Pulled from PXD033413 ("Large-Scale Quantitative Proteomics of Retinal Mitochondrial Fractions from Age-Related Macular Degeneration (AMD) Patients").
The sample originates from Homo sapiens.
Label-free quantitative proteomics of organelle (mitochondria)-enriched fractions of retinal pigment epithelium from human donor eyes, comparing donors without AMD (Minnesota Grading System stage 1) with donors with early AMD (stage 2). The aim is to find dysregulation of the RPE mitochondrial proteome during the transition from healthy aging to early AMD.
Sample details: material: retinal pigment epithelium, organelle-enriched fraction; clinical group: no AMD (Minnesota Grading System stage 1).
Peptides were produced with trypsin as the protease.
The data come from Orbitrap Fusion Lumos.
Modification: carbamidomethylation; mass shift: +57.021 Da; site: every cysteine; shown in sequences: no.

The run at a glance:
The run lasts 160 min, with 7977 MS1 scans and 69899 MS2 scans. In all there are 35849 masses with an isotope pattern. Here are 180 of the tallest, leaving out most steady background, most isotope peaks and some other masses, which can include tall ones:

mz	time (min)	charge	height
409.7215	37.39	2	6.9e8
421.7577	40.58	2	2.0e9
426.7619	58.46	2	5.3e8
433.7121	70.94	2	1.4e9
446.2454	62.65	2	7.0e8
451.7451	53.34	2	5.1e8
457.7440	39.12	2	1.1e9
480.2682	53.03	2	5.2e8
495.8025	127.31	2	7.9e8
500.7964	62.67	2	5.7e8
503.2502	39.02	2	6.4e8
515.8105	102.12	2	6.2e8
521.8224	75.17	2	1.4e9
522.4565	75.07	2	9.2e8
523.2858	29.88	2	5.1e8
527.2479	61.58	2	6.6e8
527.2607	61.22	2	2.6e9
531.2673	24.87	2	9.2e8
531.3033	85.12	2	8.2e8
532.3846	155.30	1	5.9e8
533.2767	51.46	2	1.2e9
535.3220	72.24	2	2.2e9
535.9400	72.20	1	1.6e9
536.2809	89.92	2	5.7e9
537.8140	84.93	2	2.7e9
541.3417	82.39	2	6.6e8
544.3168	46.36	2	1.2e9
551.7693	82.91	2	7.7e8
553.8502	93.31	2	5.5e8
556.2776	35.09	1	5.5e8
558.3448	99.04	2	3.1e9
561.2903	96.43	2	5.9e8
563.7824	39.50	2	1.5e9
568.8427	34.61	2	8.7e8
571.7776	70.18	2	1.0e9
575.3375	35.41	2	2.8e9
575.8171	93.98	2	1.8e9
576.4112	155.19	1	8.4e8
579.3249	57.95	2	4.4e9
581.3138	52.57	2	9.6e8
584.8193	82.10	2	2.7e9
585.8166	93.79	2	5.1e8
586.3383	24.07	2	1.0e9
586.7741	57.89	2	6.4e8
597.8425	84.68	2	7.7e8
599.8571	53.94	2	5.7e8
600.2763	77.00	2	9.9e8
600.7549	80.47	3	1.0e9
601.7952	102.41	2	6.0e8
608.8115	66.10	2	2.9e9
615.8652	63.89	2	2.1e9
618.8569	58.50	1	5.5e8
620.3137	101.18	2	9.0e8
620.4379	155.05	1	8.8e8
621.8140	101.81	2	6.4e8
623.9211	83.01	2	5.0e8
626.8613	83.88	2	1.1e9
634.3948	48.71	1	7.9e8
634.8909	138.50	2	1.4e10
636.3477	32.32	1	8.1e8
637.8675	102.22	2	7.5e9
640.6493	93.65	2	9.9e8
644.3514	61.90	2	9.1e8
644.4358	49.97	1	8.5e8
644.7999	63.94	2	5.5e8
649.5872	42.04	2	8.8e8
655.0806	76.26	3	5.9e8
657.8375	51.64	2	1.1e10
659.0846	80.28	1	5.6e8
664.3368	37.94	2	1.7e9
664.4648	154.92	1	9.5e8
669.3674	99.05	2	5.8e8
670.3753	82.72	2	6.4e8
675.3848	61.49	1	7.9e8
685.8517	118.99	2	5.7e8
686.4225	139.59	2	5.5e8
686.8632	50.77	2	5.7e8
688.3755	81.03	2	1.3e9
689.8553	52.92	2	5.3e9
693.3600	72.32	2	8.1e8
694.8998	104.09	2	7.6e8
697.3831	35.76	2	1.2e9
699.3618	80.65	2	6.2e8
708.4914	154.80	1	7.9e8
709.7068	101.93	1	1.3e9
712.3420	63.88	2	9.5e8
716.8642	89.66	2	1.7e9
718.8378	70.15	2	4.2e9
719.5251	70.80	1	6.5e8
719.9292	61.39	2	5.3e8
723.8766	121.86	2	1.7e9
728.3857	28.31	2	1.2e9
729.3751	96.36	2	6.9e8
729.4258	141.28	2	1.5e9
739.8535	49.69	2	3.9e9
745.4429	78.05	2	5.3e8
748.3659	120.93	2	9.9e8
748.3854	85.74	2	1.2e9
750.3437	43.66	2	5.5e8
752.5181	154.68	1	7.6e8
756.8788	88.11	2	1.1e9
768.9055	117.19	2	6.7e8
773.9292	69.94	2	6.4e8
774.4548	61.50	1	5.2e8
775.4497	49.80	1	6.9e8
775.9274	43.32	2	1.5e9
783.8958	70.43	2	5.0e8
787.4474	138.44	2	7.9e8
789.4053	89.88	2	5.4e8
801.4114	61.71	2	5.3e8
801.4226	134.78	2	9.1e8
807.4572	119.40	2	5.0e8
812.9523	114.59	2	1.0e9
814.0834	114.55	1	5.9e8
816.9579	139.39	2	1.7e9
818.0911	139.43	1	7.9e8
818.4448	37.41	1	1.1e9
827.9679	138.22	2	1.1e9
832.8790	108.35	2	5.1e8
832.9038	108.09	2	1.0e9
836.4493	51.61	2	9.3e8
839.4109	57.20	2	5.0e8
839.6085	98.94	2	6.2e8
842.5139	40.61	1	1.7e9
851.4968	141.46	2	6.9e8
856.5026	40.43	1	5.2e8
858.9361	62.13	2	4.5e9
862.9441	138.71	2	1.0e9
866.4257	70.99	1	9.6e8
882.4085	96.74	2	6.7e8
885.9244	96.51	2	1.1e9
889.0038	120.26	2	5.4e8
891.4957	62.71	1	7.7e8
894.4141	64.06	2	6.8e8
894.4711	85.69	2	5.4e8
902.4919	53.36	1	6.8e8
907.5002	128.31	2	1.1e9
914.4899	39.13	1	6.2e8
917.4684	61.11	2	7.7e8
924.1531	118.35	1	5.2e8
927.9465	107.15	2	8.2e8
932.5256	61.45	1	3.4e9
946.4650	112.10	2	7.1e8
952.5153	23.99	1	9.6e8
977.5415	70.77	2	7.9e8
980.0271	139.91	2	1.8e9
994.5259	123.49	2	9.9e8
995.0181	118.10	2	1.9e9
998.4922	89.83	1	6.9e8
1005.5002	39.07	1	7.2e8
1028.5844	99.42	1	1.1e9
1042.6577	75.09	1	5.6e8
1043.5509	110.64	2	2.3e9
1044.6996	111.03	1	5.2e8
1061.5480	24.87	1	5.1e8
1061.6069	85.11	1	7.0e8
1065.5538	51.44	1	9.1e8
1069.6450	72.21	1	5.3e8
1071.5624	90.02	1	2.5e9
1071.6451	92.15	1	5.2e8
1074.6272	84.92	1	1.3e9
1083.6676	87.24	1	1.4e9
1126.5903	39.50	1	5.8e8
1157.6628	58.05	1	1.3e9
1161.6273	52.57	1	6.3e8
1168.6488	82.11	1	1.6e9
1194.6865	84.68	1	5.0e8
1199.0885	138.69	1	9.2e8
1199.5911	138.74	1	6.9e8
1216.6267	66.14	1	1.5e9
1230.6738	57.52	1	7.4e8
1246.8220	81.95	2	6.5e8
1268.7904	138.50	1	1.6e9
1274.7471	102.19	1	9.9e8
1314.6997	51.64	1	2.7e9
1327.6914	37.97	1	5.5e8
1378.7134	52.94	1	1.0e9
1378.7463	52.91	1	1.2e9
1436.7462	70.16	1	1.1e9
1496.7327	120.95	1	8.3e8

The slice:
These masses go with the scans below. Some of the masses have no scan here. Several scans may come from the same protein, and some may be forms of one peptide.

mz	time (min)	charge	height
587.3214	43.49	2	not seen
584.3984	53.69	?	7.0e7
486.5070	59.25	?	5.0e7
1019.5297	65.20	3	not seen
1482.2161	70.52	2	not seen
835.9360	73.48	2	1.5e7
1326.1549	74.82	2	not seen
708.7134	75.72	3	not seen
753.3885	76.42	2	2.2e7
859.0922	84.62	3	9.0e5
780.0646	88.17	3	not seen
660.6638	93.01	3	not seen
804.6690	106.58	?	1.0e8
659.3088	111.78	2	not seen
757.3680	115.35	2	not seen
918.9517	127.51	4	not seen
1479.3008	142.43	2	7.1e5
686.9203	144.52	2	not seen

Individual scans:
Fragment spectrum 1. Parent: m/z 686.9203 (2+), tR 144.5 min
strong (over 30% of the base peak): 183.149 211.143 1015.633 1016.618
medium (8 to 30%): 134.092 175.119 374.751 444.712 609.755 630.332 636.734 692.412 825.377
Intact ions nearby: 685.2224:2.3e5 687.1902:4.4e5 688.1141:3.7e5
Matched peaks: {"y1 +R": 175.119, "y6": 692.412, "y9 +PII": 1015.633, "b2 +PI": 211.143, "a2": 183.149}
Ranking: {"PIFPIIGSLFLR": "90%"}
Source protein: Alpha-N-acetylglucosaminidase (NAGLU, P54802)

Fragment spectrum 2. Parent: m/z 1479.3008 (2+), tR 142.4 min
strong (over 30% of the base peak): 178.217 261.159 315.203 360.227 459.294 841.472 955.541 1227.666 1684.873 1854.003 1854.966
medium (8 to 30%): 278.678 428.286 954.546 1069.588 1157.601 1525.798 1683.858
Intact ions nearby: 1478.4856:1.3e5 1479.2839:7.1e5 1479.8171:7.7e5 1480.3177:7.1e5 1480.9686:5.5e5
Matched peaks: {"y3 +PAK": 315.203, "y4 +L": 428.286, "y9": 841.472, "y10 +L": 954.546, "y11 +D": 1069.588, "y13 +AS": 1227.666, "y16 +GLQ": 1525.798, "y18 +SA": 1683.858, "y20 +GL": 1854.003, "b2 +FL": 261.159, "b3 +V": 360.227, "b4 +V": 459.294, "y18 M+1": 1684.873}
Ranking: {"FLVVLNFGDVGLSAGLQASDLPASASLPAK": "90%"}
Source protein: Amino acid transporter heavy chain SLC3A2 (SLC3A2, P08195)

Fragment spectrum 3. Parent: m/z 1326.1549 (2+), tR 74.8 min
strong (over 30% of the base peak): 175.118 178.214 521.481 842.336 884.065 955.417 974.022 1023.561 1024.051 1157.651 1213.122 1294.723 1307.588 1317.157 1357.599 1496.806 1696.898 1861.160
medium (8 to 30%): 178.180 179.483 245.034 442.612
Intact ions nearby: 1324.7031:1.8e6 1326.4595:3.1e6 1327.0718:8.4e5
Matched peaks: {"y1 +R": 175.118, "y10": 1157.651, "y11 +H": 1294.723, "y13 +SD": 1496.806, "y15 +SL": 1696.898, "y17²⁺ +HL": 974.022, "y18²⁺ +V": 1023.561, "y21²⁺ +TYD": 1213.122, "b7": 842.336, "b8 +L": 955.417, "b12": 1357.599, "prec-H2O²⁺": 1317.157}
Ranking: {"[-17.0265]-QDTYDVHLSLSDHGNKEQLTVIR": "90%"}
Source protein: Cadherin-3 (CDH3, P22223)

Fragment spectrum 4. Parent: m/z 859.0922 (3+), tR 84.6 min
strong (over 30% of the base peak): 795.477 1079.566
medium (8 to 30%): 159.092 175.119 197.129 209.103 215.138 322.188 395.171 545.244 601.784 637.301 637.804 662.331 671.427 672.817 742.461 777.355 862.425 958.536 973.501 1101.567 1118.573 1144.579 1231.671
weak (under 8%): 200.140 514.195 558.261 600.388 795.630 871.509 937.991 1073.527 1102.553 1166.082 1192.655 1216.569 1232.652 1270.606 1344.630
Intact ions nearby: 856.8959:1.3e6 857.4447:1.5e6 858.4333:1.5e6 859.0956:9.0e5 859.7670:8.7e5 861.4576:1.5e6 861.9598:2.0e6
Matched peaks: {"y1 +R": 175.119, "y5": 600.388, "y6 +A": 671.427, "y7 +A": 742.461, "y8 +E": 871.509, "y9 +S": 958.536, "y10 +C": 1118.573, "b11²⁺": 545.244, "b12²⁺ +L": 601.784, "b13²⁺ +A": 637.301, "b14 +A": 1344.630, "b14²⁺": 672.817, "b13²⁺ M+1": 637.804}
Ranking: {"ANETHGHVGADLAALCSEAALQAIR": "90%"}
Source protein: Transitional endoplasmic reticulum ATPase (VCP, P55072)

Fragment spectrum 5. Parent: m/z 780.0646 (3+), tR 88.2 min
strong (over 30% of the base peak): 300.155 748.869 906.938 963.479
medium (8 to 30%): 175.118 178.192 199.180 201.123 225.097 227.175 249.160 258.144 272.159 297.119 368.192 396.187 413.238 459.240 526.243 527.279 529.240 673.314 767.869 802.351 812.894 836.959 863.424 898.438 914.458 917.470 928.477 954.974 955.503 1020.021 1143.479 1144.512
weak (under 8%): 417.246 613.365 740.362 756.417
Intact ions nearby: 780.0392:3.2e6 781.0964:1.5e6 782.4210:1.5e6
Matched peaks: {"y1 +R": 175.118, "y3 +LE": 417.246, "y6 +PLE": 756.417, "y8 +GS[+27.9949]": 928.477, "y13²⁺": 748.869, "y14²⁺ +Q": 812.894, "y15²⁺ +T": 863.424, "y16²⁺ +S": 906.938, "y17²⁺ +L": 963.479, "y18²⁺ +L": 1020.021, "b3 +ADL": 300.155, "b4 +L": 413.238, "y13-NH3²⁺": 740.362, "y17-NH3²⁺": 954.974, "a3": 272.159, "int LL-CO": 199.180, "int LS": 201.123, "int LL": 227.175}
Ranking: {"ADLLLSTQPGREEGS[+27.9949]PLELER": "85%"}
Source protein: Amino acid transporter heavy chain SLC3A2 (SLC3A2, P08195)

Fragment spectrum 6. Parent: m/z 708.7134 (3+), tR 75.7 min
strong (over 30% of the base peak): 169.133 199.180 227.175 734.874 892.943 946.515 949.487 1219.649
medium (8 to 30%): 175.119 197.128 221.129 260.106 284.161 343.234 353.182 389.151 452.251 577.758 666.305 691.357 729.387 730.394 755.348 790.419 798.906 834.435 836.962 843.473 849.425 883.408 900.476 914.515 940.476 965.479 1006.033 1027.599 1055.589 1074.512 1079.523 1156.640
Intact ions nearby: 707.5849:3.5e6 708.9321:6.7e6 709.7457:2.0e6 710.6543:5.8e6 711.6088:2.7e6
Matched peaks: {"y1 +R": 175.119, "y7": 843.473, "y8 +G": 900.476, "y13²⁺": 734.874, "y14²⁺ +Q": 798.906, "y15²⁺ +T": 849.425, "y16²⁺ +S": 892.943, "y17²⁺ +L": 949.487, "y18²⁺ +L": 1006.033, "b2 +LL": 227.175, "y17-H2O²⁺": 940.476, "a2": 199.180}
Ranking: {"LLLSTQPGREEGSPLELER": "99%"}
Source protein: Amino acid transporter heavy chain SLC3A2 (SLC3A2, P08195)

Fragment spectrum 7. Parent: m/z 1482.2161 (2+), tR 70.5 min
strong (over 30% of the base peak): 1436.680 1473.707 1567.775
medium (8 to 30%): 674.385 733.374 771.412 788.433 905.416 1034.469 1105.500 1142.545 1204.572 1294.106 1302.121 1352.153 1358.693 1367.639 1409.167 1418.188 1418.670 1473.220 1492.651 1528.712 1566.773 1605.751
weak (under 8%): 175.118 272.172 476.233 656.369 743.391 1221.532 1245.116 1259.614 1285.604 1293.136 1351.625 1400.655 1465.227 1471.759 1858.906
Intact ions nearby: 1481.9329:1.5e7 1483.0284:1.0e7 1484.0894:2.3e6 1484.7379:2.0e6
Matched peaks: {"y4": 476.233, "y6 +KE": 733.374, "y8 +GD": 905.416, "y9 +E": 1034.469, "y10 +A": 1105.500, "y11 +V": 1204.572, "y13 +CQ": 1492.651, "y14 +I": 1605.751, "y24²⁺": 1294.106, "y25²⁺ +F": 1367.639, "y26²⁺ +T": 1418.188, "b6": 674.385, "b7 +N": 788.433, "b12": 1259.614, "b13 +V": 1358.693, "b14 +I": 1471.759, "b17 +CQV": 1858.906, "b24²⁺": 1302.121, "b26²⁺ +VD": 1409.167, "y24-NH3²⁺": 1285.604, "b6-H2O": 656.369, "b7-NH3": 771.412, "b24-H2O²⁺": 1293.136, "b26-NH3²⁺": 1400.655, "prec-H2O²⁺": 1473.220, "prec-NH3²⁺": 1473.707}
Ranking: {"KTFPTVNPSTGEVICQVAEGDKEDVDK": "99%"}
Source protein: Aldehyde dehydrogenase, mitochondrial (ALDH2, P05091)

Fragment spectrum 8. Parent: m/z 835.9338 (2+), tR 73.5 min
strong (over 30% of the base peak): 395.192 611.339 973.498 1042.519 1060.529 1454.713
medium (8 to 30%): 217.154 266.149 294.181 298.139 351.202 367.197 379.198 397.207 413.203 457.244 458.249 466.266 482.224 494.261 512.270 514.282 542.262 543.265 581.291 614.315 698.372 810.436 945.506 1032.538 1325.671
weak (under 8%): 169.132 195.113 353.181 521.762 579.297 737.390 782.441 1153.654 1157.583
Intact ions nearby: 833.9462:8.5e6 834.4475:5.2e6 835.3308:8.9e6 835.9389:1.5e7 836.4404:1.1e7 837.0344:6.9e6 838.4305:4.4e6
Matched peaks: {"y2 +VV": 217.154, "y5 +PAE": 514.282, "y6 +P": 611.339, "y7 +S": 698.372, "b6": 614.315, "b8 +PV": 810.436, "b9 +Y": 973.498, "b10 +S": 1060.529, "b11 +P": 1157.583, "b11²⁺": 579.297, "b13 +PA": 1325.671, "b14 +E": 1454.713, "b8-NH3²⁺": 397.207, "b10-H2O": 1042.519, "b10-H2O²⁺": 521.762, "a8": 782.441, "a9": 945.506, "a10": 1032.538, "int PP": 195.113, "int PPA": 266.149, "int PAE": 298.139, "int SPPA": 353.181, "int PPAE": 395.192, "int PPAEV": 494.261}
Ranking: {"KLEEGGPVYSPPAEVV": "90%"}
Source protein: Mitochondrial proton/calcium exchanger protein (LETM1, O95202)

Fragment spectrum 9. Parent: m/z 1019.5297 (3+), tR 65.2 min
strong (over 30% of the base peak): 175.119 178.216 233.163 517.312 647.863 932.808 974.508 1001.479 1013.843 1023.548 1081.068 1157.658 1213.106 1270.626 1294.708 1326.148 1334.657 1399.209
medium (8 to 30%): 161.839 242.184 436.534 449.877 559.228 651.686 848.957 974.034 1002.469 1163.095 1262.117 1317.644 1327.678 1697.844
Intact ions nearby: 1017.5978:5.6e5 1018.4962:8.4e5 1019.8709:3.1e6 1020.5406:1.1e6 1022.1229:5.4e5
Compared with scan 3, the neutral mass is about 405.27 Da heavier. Shared peaks include that scan's y1, y10, y11, y17²⁺, y18²⁺ and y21²⁺.
Matched peaks: {"y1 +R": 175.119, "y10": 1157.658, "y11 +H": 1294.708, "y11²⁺": 647.863, "y15²⁺": 848.957, "y17²⁺ +HL": 974.034, "y18²⁺ +V": 1023.548, "y19²⁺ +D": 1081.068, "y21²⁺ +TY": 1213.106, "y22²⁺ +D": 1270.626, "y23²⁺ +Q": 1334.657, "y24³⁺ +K": 932.808, "b4": 517.312, "y22-NH3²⁺": 1262.117, "y23-NH3²⁺": 1326.148, "a2": 233.163, "prec-NH3³⁺": 1013.843, "int LK": 242.184}
Ranking: {"FLKQDTYDVHLSLSDHGNKEQLTVIR": "90%"}
Source protein: Cadherin-3 (CDH3, P22223)

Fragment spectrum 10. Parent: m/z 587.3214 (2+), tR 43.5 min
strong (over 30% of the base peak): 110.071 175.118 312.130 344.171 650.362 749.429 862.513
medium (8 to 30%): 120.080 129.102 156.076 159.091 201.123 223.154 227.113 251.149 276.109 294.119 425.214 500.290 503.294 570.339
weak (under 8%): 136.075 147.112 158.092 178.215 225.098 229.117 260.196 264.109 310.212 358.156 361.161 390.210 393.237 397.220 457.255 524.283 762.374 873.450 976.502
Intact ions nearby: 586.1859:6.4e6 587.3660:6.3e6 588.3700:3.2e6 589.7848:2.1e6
Matched peaks: {"y1 +R": 175.118, "y3 +NT": 390.210, "y4 +I": 503.294, "y5 +F": 650.362, "y6 +V": 749.429, "y7 +L": 862.513, "y8²⁺ +H": 500.290, "b3 +SSH": 312.130, "b4 +L": 425.214, "b5 +V": 524.283, "y1-NH3": 158.092, "b3-H2O": 294.119, "a4": 397.220, "int HL-CO": 223.154, "int SH": 225.098, "int HL": 251.149, "immonium H": 110.071, "immonium F": 120.080}
Ranking: {"SSHLVFINTR": "99%"}
Source protein: Collectin-12 (COLEC12, Q5KU26)

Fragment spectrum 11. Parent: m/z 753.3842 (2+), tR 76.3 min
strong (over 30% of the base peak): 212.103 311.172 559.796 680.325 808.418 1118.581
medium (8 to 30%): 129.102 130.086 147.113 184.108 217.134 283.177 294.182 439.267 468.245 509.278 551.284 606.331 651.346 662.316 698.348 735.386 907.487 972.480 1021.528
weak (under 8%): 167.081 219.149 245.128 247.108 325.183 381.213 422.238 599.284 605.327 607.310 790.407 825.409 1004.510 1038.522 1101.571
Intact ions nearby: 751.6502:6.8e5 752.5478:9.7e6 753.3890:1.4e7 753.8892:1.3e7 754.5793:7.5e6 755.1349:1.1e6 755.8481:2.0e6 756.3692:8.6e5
Matched peaks: {"y1 +K": 147.113, "y2 +F": 294.182, "y3 +S": 381.213, "y4 +S": 468.245, "y6 +PD": 680.325, "y7 +K": 808.418, "y8 +V": 907.487, "y9 +N": 1021.528, "y10 +P": 1118.581, "y10²⁺": 559.796, "b5": 599.284, "b6 +V": 698.348, "b9 +KPD": 1038.522, "y1-H2O": 129.102, "y1-NH3": 130.086, "y6-H2O": 662.316, "y7-H2O": 790.407, "y9-NH3": 1004.510, "y10-NH3²⁺": 551.284, "a2": 247.108, "int PN-CO": 184.108, "int PN": 212.103, "int PNV": 311.172, "int PNVK": 439.267, "int PNVKPD": 651.346}
Ranking: {"[-17.0265]-QYLPNVKPDSSFK": "99%"}
Source protein: ER membrane protein complex subunit 1 (EMC1, Q8N766)

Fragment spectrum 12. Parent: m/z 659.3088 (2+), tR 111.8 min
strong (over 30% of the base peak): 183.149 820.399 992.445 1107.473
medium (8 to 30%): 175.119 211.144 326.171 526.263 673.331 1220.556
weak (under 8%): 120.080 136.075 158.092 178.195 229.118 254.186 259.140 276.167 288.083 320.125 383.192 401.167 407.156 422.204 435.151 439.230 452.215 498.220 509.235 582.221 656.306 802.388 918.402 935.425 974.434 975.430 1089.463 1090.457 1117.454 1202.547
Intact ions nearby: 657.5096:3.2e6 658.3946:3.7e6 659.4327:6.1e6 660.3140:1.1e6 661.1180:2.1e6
Matched peaks: {"y1 +R": 175.119, "y2 +T": 276.167, "y3 +Y": 439.230, "y4 +S": 526.263, "y5 +F": 673.331, "y6 +F": 820.399, "y7 +D": 935.425, "y8 +G": 992.445, "y9 +D": 1107.473, "y10 +I": 1220.556, "b2 +PI": 211.144, "b3 +D": 326.171, "b4 +G": 383.192, "b5 +D": 498.220, "y1-NH3": 158.092, "y2-NH3": 259.140, "y3-NH3": 422.204, "y4-NH3": 509.235, "y5-NH3": 656.306, "y6-H2O": 802.388, "y7-NH3": 918.402, "y8-H2O": 974.434, "y9-H2O": 1089.463, "y9-NH3": 1090.457, "y10-H2O": 1202.547, "a2": 183.149, "int ID": 229.118, "int DGD": 288.083, "int GDF": 320.125, "int IDGD": 401.167, "int DGDF": 435.151, "immonium F": 120.080, "immonium Y": 136.075, "y8-H2O M+1": 975.430}
Ranking: {"PIDGDFFSYTR": "99%"}
Source protein: Aldehyde dehydrogenase, mitochondrial (ALDH2, P05091)

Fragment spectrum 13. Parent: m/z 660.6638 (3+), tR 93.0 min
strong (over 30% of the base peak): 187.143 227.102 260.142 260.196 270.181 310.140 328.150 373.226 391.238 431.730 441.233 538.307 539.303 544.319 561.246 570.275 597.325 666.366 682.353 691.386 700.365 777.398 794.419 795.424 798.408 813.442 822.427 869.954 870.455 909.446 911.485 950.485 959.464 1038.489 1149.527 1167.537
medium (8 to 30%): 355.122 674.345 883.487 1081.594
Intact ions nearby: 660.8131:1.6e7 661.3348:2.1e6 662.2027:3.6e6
Matched peaks: {"y2 +LK": 260.196, "y3 +M": 391.238, "y4 +F": 538.307, "y5 +Q": 666.366, "y6 +Q": 794.419, "y7 +D": 909.446, "y8 +E": 1038.489, "y9 +E": 1167.537, "b2 +MK": 260.142, "b3 +I": 373.226, "b6 +PET": 700.365, "b7 +L": 813.442, "y6-NH3": 777.398, "y9-H2O": 1149.527, "b6-H2O": 682.353, "int PE": 227.102, "int PET-H2O": 310.140, "int PET": 328.150, "int IPET": 441.233, "int PETLE": 570.275}
Ranking: {"MKIPETLEEDQQFMLK": "99%"}
Source protein: Translocation protein SEC63 homolog (SEC63, Q9UGP8)
Looks chimeric with: EAGLQMFGQLAR/2 at m/z 660.84, with y5 544.319, y6 691.386, y7 822.427, y8 950.485

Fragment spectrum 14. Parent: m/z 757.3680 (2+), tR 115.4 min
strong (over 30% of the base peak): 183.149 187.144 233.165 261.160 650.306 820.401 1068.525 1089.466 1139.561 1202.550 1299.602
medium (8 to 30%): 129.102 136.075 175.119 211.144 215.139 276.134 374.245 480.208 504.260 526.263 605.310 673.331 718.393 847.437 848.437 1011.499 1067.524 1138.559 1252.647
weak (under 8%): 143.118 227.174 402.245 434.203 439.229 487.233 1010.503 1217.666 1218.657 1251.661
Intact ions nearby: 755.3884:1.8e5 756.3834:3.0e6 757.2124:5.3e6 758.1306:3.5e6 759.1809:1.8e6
Matched peaks: {"y1 +R": 175.119, "y3 +YT": 439.229, "y4 +S": 526.263, "y5 +F": 673.331, "y6 +F": 820.401, "y9 +DGD[-18.0106]": 1089.466, "y10 +I": 1202.550, "y11 +P": 1299.602, "y11²⁺": 650.306, "b2 +TI": 215.139, "a2": 187.144, "int IP-CO": 183.149, "int IP": 211.144, "int PIDGD[-18.0106]": 480.208, "immonium Y": 136.075}
Ranking: {"TIPIDGD[-18.0106]FFSYTR": "45%", "TIPID[-18.0106]GDFFSYTR": "45%"}
The doubt is over which residue is modified.
Source protein: Aldehyde dehydrogenase, mitochondrial (ALDH2, P05091)

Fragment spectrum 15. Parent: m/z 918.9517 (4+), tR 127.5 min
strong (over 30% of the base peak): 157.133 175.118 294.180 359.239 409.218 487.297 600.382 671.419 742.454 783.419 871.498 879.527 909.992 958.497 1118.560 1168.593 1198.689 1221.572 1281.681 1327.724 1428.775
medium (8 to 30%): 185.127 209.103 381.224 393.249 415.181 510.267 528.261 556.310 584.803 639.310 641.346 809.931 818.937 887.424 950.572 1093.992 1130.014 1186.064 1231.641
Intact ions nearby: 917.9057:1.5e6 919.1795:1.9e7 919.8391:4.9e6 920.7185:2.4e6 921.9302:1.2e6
Against scan 4, this peptide measures about 1097.52 Da heavier. Shared peaks include scan 4's y1, y5, y6, y7, y8 and y10. Moved by the same mass, divided by the ion's charge: scan 4's b11²⁺ to 1093.992 (b21²⁺ here), b13²⁺ to 1186.064 (b23²⁺ here), b14²⁺ to 1221.572 (b24²⁺ here).
Matched peaks: {"y1 +R": 175.118, "y3 +AI": 359.239, "y4 +Q": 487.297, "y5 +L": 600.382, "y6 +A": 671.419, "y7 +A": 742.454, "y8 +E": 871.498, "y10 +CS": 1118.560, "y11 +L": 1231.641, "b2 +LA": 185.127, "b4 +DD": 415.181, "b21²⁺": 1093.992, "b23²⁺ +LA": 1186.064, "b24²⁺ +A": 1221.572, "a2": 157.133}
Ranking: {"LADDVDLEQVANETHGHVGADLAALCSEAALQAIR": "90%"}
Source protein: Transitional endoplasmic reticulum ATPase (VCP, P55072)

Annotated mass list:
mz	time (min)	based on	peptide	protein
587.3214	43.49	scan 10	SSHLVFINTR	COLEC12
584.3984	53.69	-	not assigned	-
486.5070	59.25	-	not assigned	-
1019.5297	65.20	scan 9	FLKQDTYDVHLSLSDHGNKEQLTVIR	CDH3
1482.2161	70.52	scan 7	KTFPTVNPSTGEVICQVAEGDKEDVDK	ALDH2
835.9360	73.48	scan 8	KLEEGGPVYSPPAEVV	LETM1
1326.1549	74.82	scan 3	[-17.0265]-QDTYDVHLSLSDHGNKEQLTVIR	CDH3
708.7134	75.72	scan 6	LLLSTQPGREEGSPLELER	SLC3A2
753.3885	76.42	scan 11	[-17.0265]-QYLPNVKPDSSFK	EMC1
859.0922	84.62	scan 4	ANETHGHVGADLAALCSEAALQAIR	VCP
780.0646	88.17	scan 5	ADLLLSTQPGREEGS[+27.9949]PLELER	SLC3A2
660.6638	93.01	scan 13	MKIPETLEEDQQFMLK	SEC63
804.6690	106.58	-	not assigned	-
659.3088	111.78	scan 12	PIDGDFFSYTR	ALDH2
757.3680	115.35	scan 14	TIPIDGD[-18.0106]FFSYTR (site uncertain)	ALDH2
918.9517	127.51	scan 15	LADDVDLEQVANETHGHVGADLAALCSEAALQAIR	VCP
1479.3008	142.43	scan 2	FLVVLNFGDVGLSAGLQASDLPASASLPAK	SLC3A2
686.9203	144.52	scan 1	PIFPIIGSLFLR	NAGLU

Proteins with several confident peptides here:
- Scans 2, 5 and 6: 3 peptides of Amino acid transporter heavy chain SLC3A2 (SLC3A2, P08195). These scans cover residues 563-613 of its 630 residues.
- Scans 3 and 9: 2 peptides of Cadherin-3 (CDH3, P22223). These scans cover residues 609-634 of its 829 residues.
- Scans 4 and 15: 2 peptides of Transitional endoplasmic reticulum ATPase (VCP, P55072). These scans cover residues 390-424 of its 806 residues.
- Scans 7, 12 and 14: 3 peptides of Aldehyde dehydrogenase, mitochondrial (ALDH2, P05091). These scans cover residues 52-78 and 160-172 of its 517 residues.